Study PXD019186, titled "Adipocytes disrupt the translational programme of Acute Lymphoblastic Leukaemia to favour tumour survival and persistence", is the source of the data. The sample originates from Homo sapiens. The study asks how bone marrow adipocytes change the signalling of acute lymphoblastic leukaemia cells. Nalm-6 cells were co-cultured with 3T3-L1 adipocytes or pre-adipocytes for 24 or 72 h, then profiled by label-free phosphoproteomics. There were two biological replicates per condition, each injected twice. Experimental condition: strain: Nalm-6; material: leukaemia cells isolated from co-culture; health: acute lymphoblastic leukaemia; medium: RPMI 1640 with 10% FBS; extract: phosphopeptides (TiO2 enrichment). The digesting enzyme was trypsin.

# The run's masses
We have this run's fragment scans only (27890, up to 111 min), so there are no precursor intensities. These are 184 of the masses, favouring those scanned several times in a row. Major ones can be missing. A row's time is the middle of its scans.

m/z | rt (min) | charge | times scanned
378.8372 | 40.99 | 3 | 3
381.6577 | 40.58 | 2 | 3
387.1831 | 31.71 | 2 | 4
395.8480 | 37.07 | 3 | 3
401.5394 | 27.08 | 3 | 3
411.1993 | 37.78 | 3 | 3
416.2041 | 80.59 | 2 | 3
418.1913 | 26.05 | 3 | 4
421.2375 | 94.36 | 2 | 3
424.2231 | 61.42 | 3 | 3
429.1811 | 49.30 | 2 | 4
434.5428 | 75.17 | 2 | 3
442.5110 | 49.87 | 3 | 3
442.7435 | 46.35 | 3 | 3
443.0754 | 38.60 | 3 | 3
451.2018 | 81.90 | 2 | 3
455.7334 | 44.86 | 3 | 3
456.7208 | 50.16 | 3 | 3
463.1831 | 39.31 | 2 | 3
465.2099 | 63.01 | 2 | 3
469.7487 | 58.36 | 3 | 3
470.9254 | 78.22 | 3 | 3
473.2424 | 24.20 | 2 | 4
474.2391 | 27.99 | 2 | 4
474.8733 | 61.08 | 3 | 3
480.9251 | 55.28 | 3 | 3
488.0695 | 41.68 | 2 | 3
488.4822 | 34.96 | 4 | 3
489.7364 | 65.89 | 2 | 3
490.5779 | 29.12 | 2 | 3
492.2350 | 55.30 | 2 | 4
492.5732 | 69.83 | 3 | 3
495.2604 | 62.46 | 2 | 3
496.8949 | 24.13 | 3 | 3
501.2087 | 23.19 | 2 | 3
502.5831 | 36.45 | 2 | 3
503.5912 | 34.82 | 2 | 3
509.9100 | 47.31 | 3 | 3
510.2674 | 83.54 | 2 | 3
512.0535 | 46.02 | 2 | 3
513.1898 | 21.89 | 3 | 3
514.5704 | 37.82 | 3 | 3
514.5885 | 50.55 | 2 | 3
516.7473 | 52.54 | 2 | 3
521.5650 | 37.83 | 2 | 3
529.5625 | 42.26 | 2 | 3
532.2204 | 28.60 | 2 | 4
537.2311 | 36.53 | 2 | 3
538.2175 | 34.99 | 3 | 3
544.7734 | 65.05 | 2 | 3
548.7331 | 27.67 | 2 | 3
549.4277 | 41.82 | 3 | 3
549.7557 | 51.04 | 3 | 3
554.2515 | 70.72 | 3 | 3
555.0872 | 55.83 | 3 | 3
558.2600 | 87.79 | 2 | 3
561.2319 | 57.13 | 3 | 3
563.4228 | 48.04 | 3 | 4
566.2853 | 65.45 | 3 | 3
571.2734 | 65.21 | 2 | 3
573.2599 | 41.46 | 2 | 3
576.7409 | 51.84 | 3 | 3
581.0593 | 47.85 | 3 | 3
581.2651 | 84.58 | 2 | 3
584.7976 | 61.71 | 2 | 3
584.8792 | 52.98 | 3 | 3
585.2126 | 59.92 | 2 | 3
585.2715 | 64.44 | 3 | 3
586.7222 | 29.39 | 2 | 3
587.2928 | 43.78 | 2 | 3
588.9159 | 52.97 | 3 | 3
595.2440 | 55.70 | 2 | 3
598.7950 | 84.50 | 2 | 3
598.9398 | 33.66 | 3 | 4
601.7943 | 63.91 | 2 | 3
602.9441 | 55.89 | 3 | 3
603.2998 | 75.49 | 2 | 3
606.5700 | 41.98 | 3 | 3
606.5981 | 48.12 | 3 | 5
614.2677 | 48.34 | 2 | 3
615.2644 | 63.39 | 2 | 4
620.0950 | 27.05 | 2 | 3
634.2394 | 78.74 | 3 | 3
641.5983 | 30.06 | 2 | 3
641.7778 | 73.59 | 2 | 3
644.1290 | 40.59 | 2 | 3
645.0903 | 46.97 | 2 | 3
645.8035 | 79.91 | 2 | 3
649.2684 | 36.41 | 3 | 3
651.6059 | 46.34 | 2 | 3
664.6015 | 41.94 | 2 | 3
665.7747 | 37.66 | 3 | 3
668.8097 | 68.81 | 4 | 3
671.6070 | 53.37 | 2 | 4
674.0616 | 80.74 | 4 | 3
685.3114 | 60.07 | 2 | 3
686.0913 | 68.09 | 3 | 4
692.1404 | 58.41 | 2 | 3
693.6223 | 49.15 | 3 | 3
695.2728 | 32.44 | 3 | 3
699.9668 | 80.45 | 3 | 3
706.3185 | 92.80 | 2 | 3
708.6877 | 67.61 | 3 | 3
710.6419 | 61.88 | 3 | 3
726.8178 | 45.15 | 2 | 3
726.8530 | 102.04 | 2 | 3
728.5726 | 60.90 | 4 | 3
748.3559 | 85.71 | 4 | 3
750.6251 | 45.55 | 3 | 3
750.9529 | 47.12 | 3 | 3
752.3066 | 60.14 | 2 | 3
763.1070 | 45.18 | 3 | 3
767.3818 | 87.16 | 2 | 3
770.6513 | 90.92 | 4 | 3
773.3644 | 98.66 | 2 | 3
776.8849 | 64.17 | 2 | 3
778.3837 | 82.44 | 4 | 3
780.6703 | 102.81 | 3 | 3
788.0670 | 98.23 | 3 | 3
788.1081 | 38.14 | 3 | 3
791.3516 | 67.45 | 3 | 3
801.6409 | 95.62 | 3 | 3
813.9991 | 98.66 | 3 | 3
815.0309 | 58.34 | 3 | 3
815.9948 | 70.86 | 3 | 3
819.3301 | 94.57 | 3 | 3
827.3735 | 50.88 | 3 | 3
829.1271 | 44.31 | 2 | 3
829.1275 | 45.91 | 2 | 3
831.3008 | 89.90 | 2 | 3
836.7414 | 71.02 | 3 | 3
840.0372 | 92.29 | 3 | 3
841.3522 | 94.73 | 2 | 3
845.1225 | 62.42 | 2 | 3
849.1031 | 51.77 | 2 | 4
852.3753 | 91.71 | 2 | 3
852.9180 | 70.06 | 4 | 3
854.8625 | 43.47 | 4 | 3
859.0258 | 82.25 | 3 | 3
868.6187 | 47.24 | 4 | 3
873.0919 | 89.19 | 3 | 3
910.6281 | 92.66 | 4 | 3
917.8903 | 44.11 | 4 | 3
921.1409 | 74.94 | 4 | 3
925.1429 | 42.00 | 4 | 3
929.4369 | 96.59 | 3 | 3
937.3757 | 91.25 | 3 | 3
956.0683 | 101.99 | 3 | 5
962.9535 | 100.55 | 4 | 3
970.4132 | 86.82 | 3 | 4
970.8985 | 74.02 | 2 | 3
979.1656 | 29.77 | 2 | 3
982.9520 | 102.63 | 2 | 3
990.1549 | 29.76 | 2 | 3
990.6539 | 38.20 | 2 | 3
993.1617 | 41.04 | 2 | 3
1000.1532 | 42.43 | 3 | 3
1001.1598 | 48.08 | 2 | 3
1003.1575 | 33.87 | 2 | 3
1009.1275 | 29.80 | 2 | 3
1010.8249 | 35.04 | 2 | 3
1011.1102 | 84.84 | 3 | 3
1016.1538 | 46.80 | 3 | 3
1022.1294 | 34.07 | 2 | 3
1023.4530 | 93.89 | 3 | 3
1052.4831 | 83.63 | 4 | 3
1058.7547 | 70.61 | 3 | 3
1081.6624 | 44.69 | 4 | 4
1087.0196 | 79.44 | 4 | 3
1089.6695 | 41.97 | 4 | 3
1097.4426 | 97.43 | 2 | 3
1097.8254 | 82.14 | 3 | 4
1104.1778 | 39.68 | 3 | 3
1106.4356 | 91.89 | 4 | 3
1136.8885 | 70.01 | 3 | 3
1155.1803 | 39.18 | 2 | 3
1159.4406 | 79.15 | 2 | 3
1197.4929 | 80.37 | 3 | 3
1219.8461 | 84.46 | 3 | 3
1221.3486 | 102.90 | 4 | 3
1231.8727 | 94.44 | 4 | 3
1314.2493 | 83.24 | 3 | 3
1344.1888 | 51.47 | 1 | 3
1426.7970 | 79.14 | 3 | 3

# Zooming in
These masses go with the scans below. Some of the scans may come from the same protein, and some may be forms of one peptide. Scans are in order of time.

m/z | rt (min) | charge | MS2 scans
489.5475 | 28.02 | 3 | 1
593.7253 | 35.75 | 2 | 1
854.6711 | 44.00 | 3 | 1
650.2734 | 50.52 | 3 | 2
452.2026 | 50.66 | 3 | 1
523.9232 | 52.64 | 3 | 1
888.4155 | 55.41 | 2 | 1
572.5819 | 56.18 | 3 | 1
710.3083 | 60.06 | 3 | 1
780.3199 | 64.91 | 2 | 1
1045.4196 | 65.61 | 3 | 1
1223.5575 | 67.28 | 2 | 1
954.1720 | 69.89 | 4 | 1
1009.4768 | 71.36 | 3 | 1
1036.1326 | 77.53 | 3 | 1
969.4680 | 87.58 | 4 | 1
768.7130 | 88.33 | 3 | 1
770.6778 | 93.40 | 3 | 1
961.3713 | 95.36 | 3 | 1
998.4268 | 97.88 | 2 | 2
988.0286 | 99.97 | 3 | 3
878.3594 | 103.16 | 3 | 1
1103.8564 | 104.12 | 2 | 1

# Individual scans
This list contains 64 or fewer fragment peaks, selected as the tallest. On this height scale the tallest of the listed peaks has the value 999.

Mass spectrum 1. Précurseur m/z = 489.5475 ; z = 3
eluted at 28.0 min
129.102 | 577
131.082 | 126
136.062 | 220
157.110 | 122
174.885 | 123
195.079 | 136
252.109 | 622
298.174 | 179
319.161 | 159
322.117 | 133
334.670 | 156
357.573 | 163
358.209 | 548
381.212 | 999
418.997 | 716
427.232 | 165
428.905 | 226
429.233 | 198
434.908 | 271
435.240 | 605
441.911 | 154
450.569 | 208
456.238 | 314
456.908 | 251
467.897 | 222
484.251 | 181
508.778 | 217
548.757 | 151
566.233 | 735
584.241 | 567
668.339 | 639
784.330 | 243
Candidate sequences:
  NHSSGTVSATS(ph)PNK - moderate, 75%
  NHSSGTVS(ph)ATSPNK - very low, 10%
The doubt is over which residue is modified.
Protein: HMG box-containing protein 1 (HBP1, O60381)
Labelled peaks, assuming the first: {"y(2)²⁺": 131.082, "y(3)": 358.209, "y(7)": 784.330, "b(2)": 252.109, "b(6)": 584.241, "y(1)-H2O": 129.102, "y(4)-H3PO4": 427.232, "b(3)-NH3": 322.117, "b(6)-H2O": 566.233}

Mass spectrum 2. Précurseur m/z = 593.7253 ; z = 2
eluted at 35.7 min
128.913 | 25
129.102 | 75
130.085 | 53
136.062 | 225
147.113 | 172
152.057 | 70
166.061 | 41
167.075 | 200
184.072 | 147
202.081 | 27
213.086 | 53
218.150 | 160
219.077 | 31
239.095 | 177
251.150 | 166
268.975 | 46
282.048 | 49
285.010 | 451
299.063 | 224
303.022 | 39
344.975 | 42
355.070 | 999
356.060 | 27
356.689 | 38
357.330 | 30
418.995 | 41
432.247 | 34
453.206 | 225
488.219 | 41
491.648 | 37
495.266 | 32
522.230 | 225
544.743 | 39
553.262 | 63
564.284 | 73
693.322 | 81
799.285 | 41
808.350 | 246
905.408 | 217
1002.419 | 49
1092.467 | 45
Candidate sequences:
  NS(ph)PDEC(cam)SVAK - very high, 99%
Protein: Transcriptional regulator ERG (ERG, P11308)
Labelled peaks: {"y(1)": 147.113, "y(2)": 218.150, "y(5)": 564.284, "y(6)": 693.322, "y(7)": 808.350, "y(8)": 905.408, "y(8)²⁺": 453.206, "b(2)": 282.048, "y(1)-H2O": 129.102, "y(1)-NH3": 130.085, "b(2)-H3PO4": 184.072}

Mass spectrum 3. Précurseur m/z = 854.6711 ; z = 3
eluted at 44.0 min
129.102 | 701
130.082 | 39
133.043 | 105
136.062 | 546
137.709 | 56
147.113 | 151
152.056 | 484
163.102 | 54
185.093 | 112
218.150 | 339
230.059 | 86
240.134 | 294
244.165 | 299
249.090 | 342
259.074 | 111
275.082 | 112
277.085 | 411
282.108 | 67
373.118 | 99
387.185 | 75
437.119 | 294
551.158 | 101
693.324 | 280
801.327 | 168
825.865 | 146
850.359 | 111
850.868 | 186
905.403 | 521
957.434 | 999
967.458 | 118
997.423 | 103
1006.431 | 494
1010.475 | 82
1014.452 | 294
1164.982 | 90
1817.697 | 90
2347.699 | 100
Relative to scan 2, this peptide measures about 1375.56 Da heavier. Recurring here: that scan's y(1), y(2), y(6) and y(8).
Candidate sequences:
  M(ox)EC(cam)NPSQVNGSRNS(ph)PDEC(cam)SVAK - moderate, 75%
  M(ox)EC(cam)NPSQVNGS(ph)RNSPDEC(cam)SVAK - very low, 15%
The doubt is over which residue is modified.
Protein: Transcriptional regulator ERG (ERG, P11308)
Labelled peaks, assuming the first: {"y(1)": 147.113, "y(2)": 218.150, "y(6)": 693.324, "y(8)": 905.403, "y(15)²⁺": 850.359, "y(18)²⁺": 1006.431, "b(2)": 277.085, "b(3)": 437.119, "b(4)": 551.158, "y(1)-H2O": 129.102, "y(18)-H3PO4²⁺": 957.434, "y(18)-H2O²⁺": 997.423, "b(2)-H2O": 259.074, "b(3)-CH4SO": 373.118, "a(2)": 249.090, "internal-PS": 185.093, "internal-C(cam)N": 275.082, "imm(C(cam))": 133.043, "y(15)²⁺ M+1": 850.868}

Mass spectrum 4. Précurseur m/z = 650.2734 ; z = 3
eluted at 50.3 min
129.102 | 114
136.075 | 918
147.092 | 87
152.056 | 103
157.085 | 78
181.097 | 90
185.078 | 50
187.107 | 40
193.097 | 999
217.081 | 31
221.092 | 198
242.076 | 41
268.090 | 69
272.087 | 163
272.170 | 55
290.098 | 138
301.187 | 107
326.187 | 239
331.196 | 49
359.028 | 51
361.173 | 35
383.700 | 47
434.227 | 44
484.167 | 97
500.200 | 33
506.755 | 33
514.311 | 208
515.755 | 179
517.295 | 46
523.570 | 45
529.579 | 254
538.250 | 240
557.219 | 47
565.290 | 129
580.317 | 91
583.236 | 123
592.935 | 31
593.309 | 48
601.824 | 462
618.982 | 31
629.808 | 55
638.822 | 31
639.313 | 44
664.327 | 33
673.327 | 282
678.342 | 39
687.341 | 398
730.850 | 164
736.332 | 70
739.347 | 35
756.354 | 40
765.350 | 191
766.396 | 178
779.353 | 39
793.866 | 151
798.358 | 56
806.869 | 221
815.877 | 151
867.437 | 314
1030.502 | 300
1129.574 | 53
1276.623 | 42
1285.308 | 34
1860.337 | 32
Candidate sequences:
  GYTS(ph)DSEVYTDHGRPGK - high, 95%
Protein: Golgi-specific brefeldin A-resistance guanine nucleotide exchange factor 1 (GBF1, Q92538)
Labelled peaks: {"y(3)": 301.187, "y(5)": 514.311, "y(6)²⁺": 326.187, "y(7)": 766.396, "y(7)²⁺": 383.700, "y(8)": 867.437, "y(8)²⁺": 434.227, "y(9)": 1030.502, "y(9)²⁺": 515.755, "y(10)": 1129.574, "y(10)²⁺": 565.290, "y(11)²⁺": 629.808, "y(12)²⁺": 673.327, "y(13)²⁺": 730.850, "b(2)": 221.092, "y(1)-H2O": 129.102, "y(2)-NH3": 187.107, "y(9)-H2O²⁺": 506.755, "y(12)-H2O²⁺": 664.327, "y(14)-H3PO4²⁺": 765.350, "y(15)-H3PO4²⁺": 815.877, "a(2)": 193.097, "internal-SE": 217.081, "imm(Y)": 136.075}

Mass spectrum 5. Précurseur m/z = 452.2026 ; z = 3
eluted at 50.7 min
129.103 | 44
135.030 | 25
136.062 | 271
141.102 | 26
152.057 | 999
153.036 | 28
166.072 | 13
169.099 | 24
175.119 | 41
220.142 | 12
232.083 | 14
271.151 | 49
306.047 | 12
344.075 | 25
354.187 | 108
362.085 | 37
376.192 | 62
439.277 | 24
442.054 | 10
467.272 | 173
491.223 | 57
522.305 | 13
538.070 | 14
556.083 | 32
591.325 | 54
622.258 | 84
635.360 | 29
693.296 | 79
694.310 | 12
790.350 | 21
Candidate sequences:
  RNT(ph)LPAMDNSR - very high, 99%
Protein: GRB2-associated-binding protein 2 (GAB2, Q9UQC2)
Labelled peaks: {"y(1)": 175.119, "y(3)": 376.192, "y(4)": 491.223, "y(5)": 622.258, "y(6)": 693.296, "y(7)": 790.350, "b(2)": 271.151, "b(3)-H3PO4": 354.187, "b(4)-H3PO4": 467.272, "b(6)-H3PO4": 635.360}

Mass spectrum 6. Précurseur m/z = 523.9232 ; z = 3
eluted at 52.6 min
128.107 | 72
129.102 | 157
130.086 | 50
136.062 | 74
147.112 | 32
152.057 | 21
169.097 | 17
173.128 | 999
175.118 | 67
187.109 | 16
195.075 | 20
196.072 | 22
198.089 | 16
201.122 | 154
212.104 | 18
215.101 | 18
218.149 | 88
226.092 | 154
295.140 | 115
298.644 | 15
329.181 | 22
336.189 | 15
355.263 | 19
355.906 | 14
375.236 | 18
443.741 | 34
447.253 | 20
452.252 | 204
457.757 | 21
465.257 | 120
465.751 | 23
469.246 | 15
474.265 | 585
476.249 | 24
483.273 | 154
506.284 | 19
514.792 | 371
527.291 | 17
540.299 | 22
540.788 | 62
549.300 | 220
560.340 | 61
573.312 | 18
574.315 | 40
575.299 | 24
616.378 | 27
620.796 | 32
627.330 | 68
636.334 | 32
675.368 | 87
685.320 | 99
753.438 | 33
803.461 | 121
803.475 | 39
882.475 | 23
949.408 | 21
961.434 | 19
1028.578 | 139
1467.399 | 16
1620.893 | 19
Candidate sequences:
  SISSS(ph)PQKDLTQAK - high, 90%
  SIS(ph)SSPQKDLTQAK - very low, 5%
The doubt is over which residue is modified.
Protein: Ubiquitin-associated protein 2-like (UBAP2L, Q14157)
Labelled peaks, assuming the first: {"y(1)": 147.112, "y(2)": 218.149, "y(4)": 447.253, "y(5)": 560.340, "y(6)": 675.368, "y(7)": 803.461, "y(9)": 1028.578, "y(9)²⁺": 514.792, "y(12)²⁺": 685.320, "b(2)": 201.122, "y(1)-H2O": 129.102, "y(1)-NH3": 130.086, "y(3)-NH3": 329.181, "y(8)-NH3²⁺": 457.757, "y(9)-NH3²⁺": 506.284, "y(10)-H3PO4²⁺": 549.300, "y(12)-H3PO4²⁺": 636.334, "a(2)": 173.128}

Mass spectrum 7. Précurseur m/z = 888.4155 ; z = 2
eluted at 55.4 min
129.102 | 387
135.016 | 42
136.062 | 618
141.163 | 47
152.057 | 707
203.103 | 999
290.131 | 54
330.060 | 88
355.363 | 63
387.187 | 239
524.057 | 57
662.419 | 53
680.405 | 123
Candidate sequences:
  LKPGGVGAPSSSS(ph)PSPSPS - very low, 30%
  LKPGGVGAPSSSSPS(ph)PSPS - very low, 5%
  LKPGGVGAPSSS(ph)SPSPSPS - very low, 5%
  LKPGGVGAPS(ph)SSSPSPSPS - very low, 5%
The doubt is over which residue is modified.
Protein: Symplekin (SYMPK, Q92797), if the peptide is right
Labelled peaks, assuming the first: {"y(2)": 203.103, "y(3)": 290.131, "y(4)": 387.187, "b(8)": 680.405}

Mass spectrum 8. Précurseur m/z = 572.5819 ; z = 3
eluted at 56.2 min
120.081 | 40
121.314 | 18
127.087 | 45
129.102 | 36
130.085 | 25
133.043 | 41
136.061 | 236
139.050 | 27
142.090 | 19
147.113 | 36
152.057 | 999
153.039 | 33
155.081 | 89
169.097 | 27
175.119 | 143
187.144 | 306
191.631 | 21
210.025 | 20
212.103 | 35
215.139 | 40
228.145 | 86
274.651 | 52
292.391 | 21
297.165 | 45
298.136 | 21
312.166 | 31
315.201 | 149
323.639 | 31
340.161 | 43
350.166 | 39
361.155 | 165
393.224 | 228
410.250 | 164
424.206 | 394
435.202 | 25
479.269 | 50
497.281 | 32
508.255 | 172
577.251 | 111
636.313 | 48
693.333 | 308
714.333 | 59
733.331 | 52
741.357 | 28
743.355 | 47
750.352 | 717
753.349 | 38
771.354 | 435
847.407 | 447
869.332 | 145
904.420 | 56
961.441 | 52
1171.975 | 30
Candidate sequences:
  RAS(ph)LSC(cam)GGPGGQDFAR - high, 95%
Protein: HMG box-containing protein 1 (HBP1, O60381)
Labelled peaks: {"y(1)": 175.119, "y(3)": 393.224, "y(4)": 508.255, "y(5)": 636.313, "y(6)": 693.333, "y(7)": 750.352, "y(8)": 847.407, "y(8)²⁺": 424.206, "y(9)": 904.420, "y(10)": 961.441, "b(2)": 228.145, "b(5)²⁺": 298.136, "b(8)": 869.332, "y(7)-NH3": 733.331, "b(3)-H3PO4": 297.165, "b(4)-H3PO4": 410.250, "b(5)-H3PO4": 497.281, "b(5)-H2O": 577.251, "b(7)-H3PO4": 714.333, "b(8)-H3PO4": 771.354, "internal-GP-CO": 127.087, "internal-GP": 155.081, "internal-GGP": 212.103, "internal-PGGQ": 340.161, "internal-LSC(cam)": 361.155, "imm(F)": 120.081, "imm(C(cam))": 133.043}

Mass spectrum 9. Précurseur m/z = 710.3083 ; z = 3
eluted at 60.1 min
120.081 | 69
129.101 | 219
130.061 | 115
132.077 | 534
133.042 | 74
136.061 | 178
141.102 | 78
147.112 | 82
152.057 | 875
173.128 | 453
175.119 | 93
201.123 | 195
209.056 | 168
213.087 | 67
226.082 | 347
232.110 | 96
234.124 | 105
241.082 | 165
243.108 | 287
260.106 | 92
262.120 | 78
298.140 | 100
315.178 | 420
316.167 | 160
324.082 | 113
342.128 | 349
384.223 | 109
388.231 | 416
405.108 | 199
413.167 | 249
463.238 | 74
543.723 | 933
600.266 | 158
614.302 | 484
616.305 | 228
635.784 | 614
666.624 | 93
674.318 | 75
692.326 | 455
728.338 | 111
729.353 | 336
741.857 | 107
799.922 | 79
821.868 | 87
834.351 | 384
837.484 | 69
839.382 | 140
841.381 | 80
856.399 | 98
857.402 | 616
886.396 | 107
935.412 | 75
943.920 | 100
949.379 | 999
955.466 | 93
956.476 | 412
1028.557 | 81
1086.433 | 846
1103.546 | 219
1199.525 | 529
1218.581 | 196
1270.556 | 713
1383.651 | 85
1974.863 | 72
Candidate sequences:
  NQDEC(cam)VIALHDC(cam)NGDVNR - very high, 99%
Protein: Ubiquitin-associated protein 2-like (UBAP2L, Q14157)
Labelled peaks: {"y(1)": 175.119, "y(3)": 388.231, "y(6)": 674.318, "y(7)": 834.351, "y(8)": 949.379, "y(9)": 1086.433, "y(9)²⁺": 543.723, "y(10)": 1199.525, "y(10)²⁺": 600.266, "y(11)": 1270.556, "y(11)²⁺": 635.784, "y(12)": 1383.651, "y(12)²⁺": 692.326, "y(13)²⁺": 741.857, "y(14)²⁺": 821.868, "y(15)²⁺": 886.396, "y(16)²⁺": 943.920, "b(2)": 243.108, "b(2)-NH3": 226.082, "internal-C(cam)V-CO": 232.110, "internal-C(cam)V": 260.106, "internal-DEC(cam)": 405.108, "imm(C(cam))": 133.042}

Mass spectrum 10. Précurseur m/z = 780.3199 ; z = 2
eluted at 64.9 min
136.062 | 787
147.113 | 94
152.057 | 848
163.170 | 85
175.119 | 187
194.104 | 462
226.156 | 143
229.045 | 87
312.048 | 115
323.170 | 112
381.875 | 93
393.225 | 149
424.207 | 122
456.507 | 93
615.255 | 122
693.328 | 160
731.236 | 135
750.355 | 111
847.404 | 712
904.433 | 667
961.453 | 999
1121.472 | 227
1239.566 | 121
Compared with scan 8, the neutral mass is about 156.10 Da lighter. The peaks in common include scan 8's y(1), y(3), y(6), y(7), y(8), y(8)²⁺, y(9) and y(10).
Candidate sequences:
  ASLS(ph)C(cam)GGPGGQDFAR - moderate, 65%
  AS(ph)LSC(cam)GGPGGQDFAR - very low, 35%
The doubt is over which residue is modified.
Protein: HMG box-containing protein 1 (HBP1, O60381)
Labelled peaks, assuming the first: {"y(1)": 175.119, "y(3)": 393.225, "y(6)": 693.328, "y(7)": 750.355, "y(8)": 847.404, "y(8)²⁺": 424.207, "y(9)": 904.433, "y(10)": 961.453, "y(11)": 1121.472, "b(7)-H3PO4": 615.255}

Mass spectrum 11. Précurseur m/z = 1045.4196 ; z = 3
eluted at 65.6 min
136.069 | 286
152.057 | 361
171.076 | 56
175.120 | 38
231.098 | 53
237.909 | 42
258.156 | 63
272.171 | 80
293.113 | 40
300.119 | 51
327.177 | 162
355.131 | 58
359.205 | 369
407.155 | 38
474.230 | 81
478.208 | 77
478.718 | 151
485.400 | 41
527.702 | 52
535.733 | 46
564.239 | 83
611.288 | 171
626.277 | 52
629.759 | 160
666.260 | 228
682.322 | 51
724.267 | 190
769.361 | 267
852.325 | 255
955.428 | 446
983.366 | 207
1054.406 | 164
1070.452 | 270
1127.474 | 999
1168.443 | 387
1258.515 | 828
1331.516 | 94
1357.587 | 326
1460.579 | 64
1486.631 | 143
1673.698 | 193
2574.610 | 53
Candidate sequences:
  RTS(ph)PSDGAMANYESTEVMGDGESAHDSPR - high, 95%
Protein: Isoform 2 of GTPase-activating protein and VPS9 domain-containing protein 1 (GAPVD1, Q14C86-2) (or a close relative)
Labelled peaks: {"y(1)": 175.120, "y(2)": 272.171, "y(3)": 359.205, "y(4)": 474.230, "y(5)": 611.288, "y(6)": 682.322, "y(7)": 769.361, "y(9)": 955.428, "y(9)²⁺": 478.208, "y(10)": 1070.452, "y(10)²⁺": 535.733, "y(11)": 1127.474, "y(11)²⁺": 564.239, "y(12)": 1258.515, "y(12)²⁺": 629.759, "y(13)": 1357.587, "y(14)": 1486.631, "b(2)": 258.156, "b(6)": 724.267, "b(8)": 852.325, "b(9)": 983.366, "b(10)": 1054.406, "b(10)²⁺": 527.702, "b(11)": 1168.443, "b(12)": 1331.516, "b(12)²⁺": 666.260, "b(13)": 1460.579, "b(3)-H3PO4": 327.177, "b(10)-H3PO4²⁺": 478.718, "internal-TE": 231.098, "internal-YE": 293.113, "internal-PSD": 300.119, "internal-NYE": 407.155}

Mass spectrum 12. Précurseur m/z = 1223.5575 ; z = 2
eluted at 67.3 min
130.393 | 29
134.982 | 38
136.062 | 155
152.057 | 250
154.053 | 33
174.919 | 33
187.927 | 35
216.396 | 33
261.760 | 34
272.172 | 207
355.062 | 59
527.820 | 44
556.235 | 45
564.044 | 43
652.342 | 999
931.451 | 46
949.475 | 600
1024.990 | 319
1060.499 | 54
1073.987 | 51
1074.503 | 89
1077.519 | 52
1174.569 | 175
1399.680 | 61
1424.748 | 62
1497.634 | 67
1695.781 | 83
Candidate sequences:
  AEVPGATGGDS(ph)PHLQPAEPPGEPR - moderate, 80%
  AEVPGAT(ph)GGDSPHLQPAEPPGEPR - very low, 5%
The doubt is over which residue is modified.
Protein: Myelin expression factor 2 (MYEF2, Q9P2K5)
Labelled peaks, assuming the first: {"y(2)": 272.172, "y(6)": 652.342, "y(9)": 949.475, "y(10)": 1077.519, "y(13)": 1424.748, "y(21)²⁺": 1073.987, "b(15)": 1497.634, "y(9)-H2O": 931.451, "y(10)-NH3": 1060.499, "y(21)-H3PO4²⁺": 1024.990, "b(15)-H3PO4": 1399.680, "p-H3PO4²⁺": 1174.569}

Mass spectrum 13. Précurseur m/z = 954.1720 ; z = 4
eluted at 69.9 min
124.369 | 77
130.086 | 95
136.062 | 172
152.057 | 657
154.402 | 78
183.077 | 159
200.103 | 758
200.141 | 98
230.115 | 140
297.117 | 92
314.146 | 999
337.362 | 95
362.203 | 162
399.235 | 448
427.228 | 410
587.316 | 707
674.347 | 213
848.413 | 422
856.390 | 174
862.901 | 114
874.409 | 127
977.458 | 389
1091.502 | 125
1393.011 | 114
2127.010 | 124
Candidate sequences:
  AQNLPDSS(ph)PTQNYISMHSSQNVQTQESSSPQSQK - very low, 25%
  AQNLPDSSPTQNYIS(ph)MHSSQNVQTQESSSPQSQK - very low, 5%
  AQNLPDS(ph)SPTQNYISMHSSQNVQTQESSSPQSQK - very low, 5%
  AQNLPDSSPTQNYISMHSS(ph)QNVQTQESSSPQSQK - very low, 5%
The doubt is over which residue is modified.
Protein: Glutamine and serine-rich protein 1 (QSER1, Q2KHR3), if the peptide is right
Labelled peaks, assuming the first: {"y(3)": 362.203, "y(5)": 587.316, "y(6)": 674.347, "y(8)": 848.413, "y(9)": 977.458, "b(2)": 200.103, "b(3)": 314.146, "b(4)": 427.228, "y(1)-NH3": 130.086, "b(2)-NH3": 183.077, "b(3)-NH3": 297.117, "a(4)": 399.235, "internal-TQ": 230.115}

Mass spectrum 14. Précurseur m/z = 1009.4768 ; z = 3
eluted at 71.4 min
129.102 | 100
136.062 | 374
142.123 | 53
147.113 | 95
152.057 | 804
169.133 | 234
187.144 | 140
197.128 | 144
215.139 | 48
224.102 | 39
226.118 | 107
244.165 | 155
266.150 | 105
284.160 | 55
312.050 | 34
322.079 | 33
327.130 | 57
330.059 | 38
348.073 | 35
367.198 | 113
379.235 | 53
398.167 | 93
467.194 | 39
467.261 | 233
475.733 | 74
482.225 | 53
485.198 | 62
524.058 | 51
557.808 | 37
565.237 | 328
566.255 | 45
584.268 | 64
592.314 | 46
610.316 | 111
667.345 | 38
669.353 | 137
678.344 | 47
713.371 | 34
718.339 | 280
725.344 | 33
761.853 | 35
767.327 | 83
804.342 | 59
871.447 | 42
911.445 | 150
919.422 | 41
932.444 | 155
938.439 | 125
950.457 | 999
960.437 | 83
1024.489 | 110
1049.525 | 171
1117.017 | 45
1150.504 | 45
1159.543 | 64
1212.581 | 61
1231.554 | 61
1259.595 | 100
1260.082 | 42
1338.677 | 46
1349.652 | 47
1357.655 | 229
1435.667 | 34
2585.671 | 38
Candidate sequences:
  LTPVSLSNS(ph)PIKGADC(cam)QEVPQDKDGYK - moderate, 65%
  LTPVSLS(ph)NSPIKGADC(cam)QEVPQDKDGYK - very low, 20%
The doubt is over which residue is modified.
Protein: Transcriptional regulator ATRX (ATRX, P46100)
Labelled peaks, assuming the first: {"y(1)": 147.113, "y(3)": 367.198, "y(4)": 482.225, "y(5)": 610.316, "y(6)": 725.344, "y(8)": 950.457, "y(8)²⁺": 475.733, "y(9)": 1049.525, "y(16)²⁺": 919.422, "y(18)²⁺": 1024.489, "b(2)": 215.139, "y(1)-H2O": 129.102, "y(5)-H2O": 592.314, "y(8)-H2O": 932.444, "y(21)-H3PO4²⁺": 1159.543, "y(23)-H3PO4²⁺": 1259.595, "b(2)-H2O": 197.128, "a(2)": 187.144, "internal-PVS-H2O": 266.150, "internal-PVS": 284.160, "internal-PQDKD": 584.268}

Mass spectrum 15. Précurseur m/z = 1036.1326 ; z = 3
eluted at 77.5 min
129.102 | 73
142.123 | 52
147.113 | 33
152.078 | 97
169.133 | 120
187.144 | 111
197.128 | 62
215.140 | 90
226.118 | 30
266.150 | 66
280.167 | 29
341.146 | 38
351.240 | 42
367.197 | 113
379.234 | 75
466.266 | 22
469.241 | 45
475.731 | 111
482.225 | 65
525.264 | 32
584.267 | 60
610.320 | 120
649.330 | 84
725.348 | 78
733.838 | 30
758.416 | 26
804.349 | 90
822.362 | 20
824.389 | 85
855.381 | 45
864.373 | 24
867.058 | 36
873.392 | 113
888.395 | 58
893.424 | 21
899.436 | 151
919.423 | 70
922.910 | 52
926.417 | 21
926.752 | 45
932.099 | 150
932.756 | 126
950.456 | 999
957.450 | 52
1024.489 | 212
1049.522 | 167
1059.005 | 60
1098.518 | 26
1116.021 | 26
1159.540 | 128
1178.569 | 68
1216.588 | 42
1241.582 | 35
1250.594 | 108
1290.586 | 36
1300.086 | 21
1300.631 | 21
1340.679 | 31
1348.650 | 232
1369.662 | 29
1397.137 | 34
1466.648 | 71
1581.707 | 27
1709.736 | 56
Candidate sequences:
  LTPVS(ph)LSNS(ph)PIKGADC(cam)QEVPQDKDGYK - low, 60%
  LT(ph)PVSLSNS(ph)PIKGADC(cam)QEVPQDKDGYK - very low, 30%
The doubt is over which residue is modified.
Protein: Transcriptional regulator ATRX (ATRX, P46100)
Labelled peaks, assuming the first: {"y(1)": 147.113, "y(3)": 367.197, "y(4)": 482.225, "y(5)": 610.320, "y(6)": 725.348, "y(8)": 950.456, "y(8)²⁺": 475.731, "y(9)": 1049.522, "y(9)²⁺": 525.264, "y(10)": 1178.569, "y(12)": 1466.648, "y(12)²⁺": 733.838, "y(15)": 1709.736, "y(15)²⁺": 855.381, "y(16)²⁺": 919.423, "y(18)²⁺": 1024.489, "b(2)": 215.140, "y(1)-H2O": 129.102, "y(19)-H3PO4²⁺": 1059.005, "y(20)-H3PO4²⁺": 1116.021, "y(21)-H3PO4²⁺": 1159.540, "b(2)-H2O": 197.128, "a(2)": 187.144, "internal-PQ": 226.118, "internal-PQD": 341.146, "internal-PQDK": 469.241, "internal-PQDKD": 584.267}

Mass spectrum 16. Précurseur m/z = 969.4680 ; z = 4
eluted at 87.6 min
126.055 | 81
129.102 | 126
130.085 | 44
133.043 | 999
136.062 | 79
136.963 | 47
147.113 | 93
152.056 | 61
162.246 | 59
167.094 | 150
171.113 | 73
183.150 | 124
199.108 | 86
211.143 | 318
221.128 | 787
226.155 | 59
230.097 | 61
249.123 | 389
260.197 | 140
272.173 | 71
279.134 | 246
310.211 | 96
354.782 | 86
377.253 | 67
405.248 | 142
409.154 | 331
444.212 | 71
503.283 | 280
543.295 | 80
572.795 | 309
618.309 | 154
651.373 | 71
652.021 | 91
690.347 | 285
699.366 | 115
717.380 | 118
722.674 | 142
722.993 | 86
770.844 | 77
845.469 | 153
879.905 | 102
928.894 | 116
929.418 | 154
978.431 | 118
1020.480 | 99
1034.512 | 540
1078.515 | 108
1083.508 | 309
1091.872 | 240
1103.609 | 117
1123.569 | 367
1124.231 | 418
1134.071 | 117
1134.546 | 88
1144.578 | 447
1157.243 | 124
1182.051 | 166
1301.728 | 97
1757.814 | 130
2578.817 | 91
Candidate sequences:
  TFC(cam)PPPLPKPSSTTPTPLVSETGGNS(ph)PSDKVDNELK - low, 50%
  TFC(cam)PPPLPKPSSTTPTPLVS(ph)ETGGNSPSDKVDNELK - very low, 25%
  TFC(cam)PPPLPKPSSTTPTPLVSET(ph)GGNSPSDKVDNELK - very low, 10%
The doubt is over which residue is modified.
Protein: Glutamine and serine-rich protein 1 (QSER1, Q2KHR3)
Labelled peaks, assuming the first: {"y(1)": 147.113, "y(2)": 260.197, "y(4)": 503.283, "y(5)": 618.309, "y(6)": 717.380, "y(7)": 845.469, "y(10)": 1144.578, "y(10)²⁺": 572.795, "y(17)²⁺": 928.894, "y(18)²⁺": 978.431, "y(20)²⁺": 1083.508, "y(20)³⁺": 722.674, "b(2)": 249.123, "b(3)": 409.154, "y(1)-H2O": 129.102, "y(1)-NH3": 130.085, "y(6)-H2O": 699.366, "y(17)-H3PO4²⁺": 879.905, "y(20)-H3PO4²⁺": 1034.512, "a(2)": 221.128, "internal-TP-CO": 171.113, "internal-PL-CO": 183.150, "internal-TP": 199.108, "internal-PL": 211.143, "internal-PK": 226.155, "internal-PLV": 310.211, "internal-PPPL": 405.248, "imm(C(cam))": 133.043}

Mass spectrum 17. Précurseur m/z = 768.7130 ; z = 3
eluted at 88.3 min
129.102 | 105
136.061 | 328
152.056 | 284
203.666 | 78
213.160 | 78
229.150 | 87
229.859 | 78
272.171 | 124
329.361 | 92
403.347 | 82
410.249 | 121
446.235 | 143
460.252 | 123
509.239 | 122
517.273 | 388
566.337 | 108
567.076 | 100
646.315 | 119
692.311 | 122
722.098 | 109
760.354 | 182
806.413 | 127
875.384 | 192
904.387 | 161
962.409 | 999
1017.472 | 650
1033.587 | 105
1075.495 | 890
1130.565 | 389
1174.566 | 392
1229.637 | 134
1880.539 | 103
Candidate sequences:
  GRLT(ph)PSPDIIVLSDNEASSPR - moderate, 75%
  GRLTPS(ph)PDIIVLSDNEASSPR - very low, 25%
The doubt is over which residue is modified.
Protein: Transcriptional repressor p66-beta (GATAD2B, Q8WXI9)
Labelled peaks, assuming the first: {"y(2)": 272.171, "y(4)": 446.235, "y(5)": 517.273, "y(6)": 646.315, "y(7)": 760.354, "y(8)": 875.384, "y(9)": 962.409, "y(10)": 1075.495, "y(11)": 1174.566, "b(6)": 692.311, "b(8)": 904.387, "b(9)": 1017.472, "b(9)²⁺": 509.239, "b(10)": 1130.565, "b(11)": 1229.637, "b(4)-H3PO4": 410.249, "b(8)-H3PO4": 806.413, "b(9)-H3PO4²⁺": 460.252, "b(11)-H3PO4²⁺": 566.337, "internal-IV": 213.160}

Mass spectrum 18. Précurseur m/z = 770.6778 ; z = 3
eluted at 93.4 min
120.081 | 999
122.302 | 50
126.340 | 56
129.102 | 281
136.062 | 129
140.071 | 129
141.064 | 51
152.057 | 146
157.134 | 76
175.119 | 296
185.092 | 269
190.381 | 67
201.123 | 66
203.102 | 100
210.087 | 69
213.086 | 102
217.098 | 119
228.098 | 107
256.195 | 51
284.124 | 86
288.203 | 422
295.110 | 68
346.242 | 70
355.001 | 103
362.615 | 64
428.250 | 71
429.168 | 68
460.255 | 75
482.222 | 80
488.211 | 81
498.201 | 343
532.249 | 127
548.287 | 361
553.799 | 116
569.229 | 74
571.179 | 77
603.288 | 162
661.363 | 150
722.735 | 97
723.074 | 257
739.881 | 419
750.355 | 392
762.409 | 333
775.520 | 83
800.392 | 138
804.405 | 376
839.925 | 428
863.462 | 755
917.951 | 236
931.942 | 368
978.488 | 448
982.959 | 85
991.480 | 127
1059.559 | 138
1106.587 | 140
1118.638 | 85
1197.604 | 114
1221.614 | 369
Candidate sequences:
  ETFS(ph)SAEGTVDKDTTIMELR - moderate, 70%
  ETFSS(ph)AEGTVDKDTTIMELR - very low, 25%
The doubt is over which residue is modified.
Protein: Transcriptional regulator ATRX (ATRX, P46100)
Labelled peaks, assuming the first: {"y(1)": 175.119, "y(2)": 288.203, "y(4)": 548.287, "y(5)": 661.363, "y(6)": 762.409, "y(7)": 863.462, "y(8)": 978.488, "y(9)": 1106.587, "y(9)²⁺": 553.799, "y(10)": 1221.614, "y(13)²⁺": 739.881, "y(14)²⁺": 804.405, "y(15)²⁺": 839.925, "y(17)-H3PO4²⁺": 917.951, "y(18)-H3PO4²⁺": 991.480, "b(2)-H2O": 213.086, "a(2)": 203.102, "internal-TV": 201.123, "imm(F)": 120.081}

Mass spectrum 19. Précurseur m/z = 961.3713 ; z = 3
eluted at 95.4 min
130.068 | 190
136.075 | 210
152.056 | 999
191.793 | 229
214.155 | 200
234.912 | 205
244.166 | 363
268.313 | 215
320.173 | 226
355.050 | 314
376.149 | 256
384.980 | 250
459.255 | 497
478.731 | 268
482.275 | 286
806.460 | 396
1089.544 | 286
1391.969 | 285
Candidate sequences:
  DGDSYDPYDFS(ph)DTEEEMPQVHTPK - very low, 15%
  DGDS(ph)YDPYDFSDTEEEMPQVHTPK - very low, 15%
  DGDSYDPYDFSDT(ph)EEEMPQVHTPK - very low, 10%
  DGDSY(ph)DPYDFSDTEEEMPQVHTPK - very low, 10%
The doubt is over which residue is modified.
Protein: DNA replication licensing factor MCM3 (MCM3, P25205), if the peptide is right
Labelled peaks, assuming the first: {"y(2)": 244.166, "y(4)": 482.275, "y(7)": 806.460, "internal-YDP": 376.149, "imm(Y)": 136.075}

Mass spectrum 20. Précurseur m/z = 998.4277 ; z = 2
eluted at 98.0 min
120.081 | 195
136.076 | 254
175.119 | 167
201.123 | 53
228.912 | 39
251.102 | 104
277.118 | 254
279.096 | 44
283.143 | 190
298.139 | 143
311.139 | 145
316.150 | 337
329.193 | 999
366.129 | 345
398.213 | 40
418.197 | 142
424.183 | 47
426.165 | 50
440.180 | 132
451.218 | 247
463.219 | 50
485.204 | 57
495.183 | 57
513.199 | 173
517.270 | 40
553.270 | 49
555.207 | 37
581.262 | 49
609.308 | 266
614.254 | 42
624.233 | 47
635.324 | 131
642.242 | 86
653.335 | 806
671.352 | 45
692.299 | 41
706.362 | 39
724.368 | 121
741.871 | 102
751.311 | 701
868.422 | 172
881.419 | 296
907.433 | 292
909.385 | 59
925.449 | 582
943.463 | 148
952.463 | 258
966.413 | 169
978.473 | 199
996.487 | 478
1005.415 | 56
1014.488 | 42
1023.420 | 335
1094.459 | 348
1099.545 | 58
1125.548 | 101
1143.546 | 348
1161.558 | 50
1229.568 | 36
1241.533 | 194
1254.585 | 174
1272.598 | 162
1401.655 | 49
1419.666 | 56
Candidate sequences:
  ISDYFEFAGGSAPGTS(ph)PGR - high, 95%
Protein: Serine/threonine-protein kinase tousled-like 2 (TLK2, Q86UE8)
Labelled peaks: {"y(1)": 175.119, "y(3)": 329.193, "y(7)": 751.311, "y(9)": 909.385, "y(10)": 966.413, "y(11)": 1023.420, "y(12)": 1094.459, "y(13)": 1241.533, "b(2)": 201.123, "b(3)": 316.150, "y(4)-H3PO4": 398.213, "y(7)-H3PO4": 653.335, "y(8)-H3PO4": 724.368, "y(10)-H3PO4": 868.422, "y(11)-H3PO4": 925.449, "y(11)-H2O": 1005.415, "y(12)-H3PO4": 996.487, "y(13)-H3PO4": 1143.546, "y(14)-H3PO4": 1272.598, "y(15)-H3PO4": 1419.666, "b(3)-H2O": 298.139, "internal-DY-CO": 251.102, "internal-FE": 277.118, "internal-DY": 279.096, "internal-YF-CO": 283.143, "internal-YF": 311.139, "internal-SDY": 366.129, "internal-FEF": 424.183, "internal-DYF": 426.165, "internal-YFE": 440.180, "internal-SDYF": 513.199, "internal-DYFE": 555.207, "imm(F)": 120.081, "imm(Y)": 136.076}

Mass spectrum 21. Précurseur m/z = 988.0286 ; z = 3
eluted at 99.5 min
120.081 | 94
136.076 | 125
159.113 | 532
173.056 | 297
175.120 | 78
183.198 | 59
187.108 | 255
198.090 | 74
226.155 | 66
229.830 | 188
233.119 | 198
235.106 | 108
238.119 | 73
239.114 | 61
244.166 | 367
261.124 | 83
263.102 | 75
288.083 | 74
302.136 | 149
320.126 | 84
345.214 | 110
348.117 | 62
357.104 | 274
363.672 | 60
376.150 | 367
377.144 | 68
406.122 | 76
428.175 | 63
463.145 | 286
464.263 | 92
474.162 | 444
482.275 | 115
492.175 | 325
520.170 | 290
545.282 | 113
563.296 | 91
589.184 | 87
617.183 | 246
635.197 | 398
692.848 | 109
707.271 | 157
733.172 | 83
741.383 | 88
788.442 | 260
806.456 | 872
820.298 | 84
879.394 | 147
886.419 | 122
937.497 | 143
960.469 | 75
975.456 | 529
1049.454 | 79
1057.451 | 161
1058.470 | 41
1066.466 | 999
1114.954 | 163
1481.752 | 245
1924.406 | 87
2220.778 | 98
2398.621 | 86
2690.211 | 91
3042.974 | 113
Candidate sequences:
  DGDS(ph)YDPYDFS(ph)DTEEEMPQVHTPK - low, 55%
  DGDS(ph)YDPYDFSDT(ph)EEEMPQVHTPK - very low, 35%
The doubt is over which residue is modified.
Protein: DNA replication licensing factor MCM3 (MCM3, P25205)
Labelled peaks, assuming the first: {"y(2)": 244.166, "y(3)": 345.214, "y(4)": 482.275, "y(7)": 806.456, "y(8)": 937.497, "b(2)": 173.056, "b(3)": 288.083, "b(6)": 733.172, "y(2)-H2O": 226.155, "y(4)-H2O": 464.263, "y(7)-H2O": 788.442, "y(18)-H3PO4²⁺": 1066.466, "b(4)-H3PO4": 357.104, "b(5)-H3PO4": 520.170, "b(6)-H3PO4": 635.197, "internal-DF-CO": 235.106, "internal-HT": 239.114, "internal-PY": 261.124, "internal-DF": 263.102, "internal-YDP": 376.150, "internal-PQVHT": 563.296, "imm(F)": 120.081, "imm(Y)": 136.076}

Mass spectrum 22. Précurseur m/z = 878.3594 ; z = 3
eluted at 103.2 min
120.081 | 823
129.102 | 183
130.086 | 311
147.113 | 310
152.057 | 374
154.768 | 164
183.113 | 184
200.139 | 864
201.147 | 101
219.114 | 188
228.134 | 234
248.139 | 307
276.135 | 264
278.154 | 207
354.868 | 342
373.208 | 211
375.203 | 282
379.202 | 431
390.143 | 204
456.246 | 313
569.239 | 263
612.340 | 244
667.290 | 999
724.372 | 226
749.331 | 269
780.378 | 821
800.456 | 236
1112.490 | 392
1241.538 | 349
Candidate sequences:
  QFS(ph)PSGYLSDTEESNMIC(cam)QTMK - low, 55%
  QFSPS(ph)GYLSDTEESNMIC(cam)QTMK - very low, 20%
  QFSPSGYLS(ph)DTEESNMIC(cam)QTMK - very low, 10%
The doubt is over which residue is modified.
Protein: Centrosomal protein of 152 kDa (CEP152, O94986)
Labelled peaks, assuming the first: {"y(1)": 147.113, "y(2)": 278.154, "y(3)": 379.202, "y(5)": 667.290, "y(6)": 780.378, "y(9)": 1112.490, "y(10)": 1241.538, "b(2)": 276.135, "y(1)-H2O": 129.102, "y(1)-NH3": 130.086, "b(7)-H3PO4": 749.331, "a(2)": 248.139, "internal-C(cam)QT": 390.143, "imm(F)": 120.081}

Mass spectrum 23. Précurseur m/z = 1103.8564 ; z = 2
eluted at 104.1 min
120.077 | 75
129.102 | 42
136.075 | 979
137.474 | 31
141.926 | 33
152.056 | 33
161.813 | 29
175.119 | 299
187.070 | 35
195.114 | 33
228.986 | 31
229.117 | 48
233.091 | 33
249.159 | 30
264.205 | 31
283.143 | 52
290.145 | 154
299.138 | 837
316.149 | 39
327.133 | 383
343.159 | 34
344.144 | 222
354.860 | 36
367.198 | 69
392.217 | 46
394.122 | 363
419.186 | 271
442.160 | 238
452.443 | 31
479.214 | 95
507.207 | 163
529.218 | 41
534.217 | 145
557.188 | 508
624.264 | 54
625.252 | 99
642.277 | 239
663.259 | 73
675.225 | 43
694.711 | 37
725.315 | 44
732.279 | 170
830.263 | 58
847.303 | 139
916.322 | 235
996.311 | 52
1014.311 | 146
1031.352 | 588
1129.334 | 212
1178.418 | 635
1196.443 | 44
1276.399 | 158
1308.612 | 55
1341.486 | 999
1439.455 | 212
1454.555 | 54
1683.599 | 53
Candidate sequences:
  YYDDIYFDS(ph)DS(ph)EDEDR - very high, 99%
Protein: E2F-associated phosphoprotein (EAPP, Q56P03)
Labelled peaks: {"y(1)": 175.119, "y(2)": 290.145, "y(3)": 419.186, "y(4)": 534.217, "y(5)": 663.259, "y(6)": 830.263, "b(2)": 327.133, "b(3)": 442.160, "b(4)": 557.188, "y(6)-H3PO4": 732.279, "y(7)-H3PO4": 847.303, "y(8)-H3PO4": 1014.311, "y(9)-H3PO4": 1129.334, "y(10)-H3PO4": 1276.399, "y(11)-H3PO4": 1439.455, "a(2)": 299.138, "internal-DI": 229.117, "internal-DDI": 344.144, "internal-YDD": 394.122, "internal-YDDI": 507.207, "imm(Y)": 136.075}

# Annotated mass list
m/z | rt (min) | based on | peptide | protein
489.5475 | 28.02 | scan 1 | NHSSGTVSATS(ph)PNK (site uncertain) | HBP1
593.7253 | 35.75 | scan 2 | NS(ph)PDEC(cam)SVAK | ERG
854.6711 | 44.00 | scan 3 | M(ox)EC(cam)NPSQVNGSRNS(ph)PDEC(cam)SVAK (site uncertain) | ERG
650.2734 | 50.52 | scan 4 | GYTS(ph)DSEVYTDHGRPGK | GBF1
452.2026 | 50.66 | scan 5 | RNT(ph)LPAMDNSR | GAB2
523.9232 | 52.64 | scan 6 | SISSS(ph)PQKDLTQAK (site uncertain) | UBAP2L
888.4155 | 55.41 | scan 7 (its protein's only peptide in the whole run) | LKPGGVGAPSSSS(ph)PSPSPS (only a guess) | SYMPK, if the peptide is right (rests on one peptide)
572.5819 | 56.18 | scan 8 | RAS(ph)LSC(cam)GGPGGQDFAR | HBP1
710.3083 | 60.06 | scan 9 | NQDEC(cam)VIALHDC(cam)NGDVNR | UBAP2L
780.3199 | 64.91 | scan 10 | ASLS(ph)C(cam)GGPGGQDFAR (site uncertain) | HBP1
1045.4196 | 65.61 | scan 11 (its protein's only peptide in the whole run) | RTS(ph)PSDGAMANYESTEVMGDGESAHDSPR | GAPVD1 (or a close relative) (rests on one peptide)
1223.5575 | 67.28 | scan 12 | AEVPGATGGDS(ph)PHLQPAEPPGEPR (site uncertain) | MYEF2
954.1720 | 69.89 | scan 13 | AQNLPDSS(ph)PTQNYISMHSSQNVQTQESSSPQSQK (only a guess) | QSER1, if the peptide is right
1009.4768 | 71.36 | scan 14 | LTPVSLSNS(ph)PIKGADC(cam)QEVPQDKDGYK (site uncertain) | ATRX
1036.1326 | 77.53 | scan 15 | LTPVS(ph)LSNS(ph)PIKGADC(cam)QEVPQDKDGYK (site uncertain) | ATRX
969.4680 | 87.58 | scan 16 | TFC(cam)PPPLPKPSSTTPTPLVSETGGNS(ph)PSDKVDNELK (site uncertain) | QSER1
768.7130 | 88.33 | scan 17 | GRLT(ph)PSPDIIVLSDNEASSPR (site uncertain) | GATAD2B
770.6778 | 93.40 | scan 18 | ETFS(ph)SAEGTVDKDTTIMELR (site uncertain) | ATRX
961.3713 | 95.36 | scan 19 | DGDSYDPYDFS(ph)DTEEEMPQVHTPK (only a guess) | MCM3, if the peptide is right
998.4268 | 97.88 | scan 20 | ISDYFEFAGGSAPGTS(ph)PGR | TLK2
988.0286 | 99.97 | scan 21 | DGDS(ph)YDPYDFS(ph)DTEEEMPQVHTPK (site uncertain) | MCM3
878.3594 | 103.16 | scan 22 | QFS(ph)PSGYLSDTEESNMIC(cam)QTMK (site uncertain) | CEP152
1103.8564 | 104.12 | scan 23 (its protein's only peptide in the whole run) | YYDDIYFDS(ph)DS(ph)EDEDR | EAPP (rests on one peptide)

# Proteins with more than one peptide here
- Scans 1, 8 and 10: 3 peptides of HMG box-containing protein 1 (HBP1, O60381). These scans cover residues 378-393 and 420-433 of its 514 residues.
- Scans 2 and 3: 2 peptides of Transcriptional regulator ERG (ERG, P11308). These scans cover residues 68-89 of its 479 residues.
- Scans 6 and 9: 2 peptides of Ubiquitin-associated protein 2-like (UBAP2L, Q14157). These scans cover residues 64-81 and 605-618 of its 1087 residues.
- Scans 14, 15 and 18: 2 peptides of Transcriptional regulator ATRX (ATRX, P46100). These scans cover residues 590-616 and 886-905 of its 2492 residues.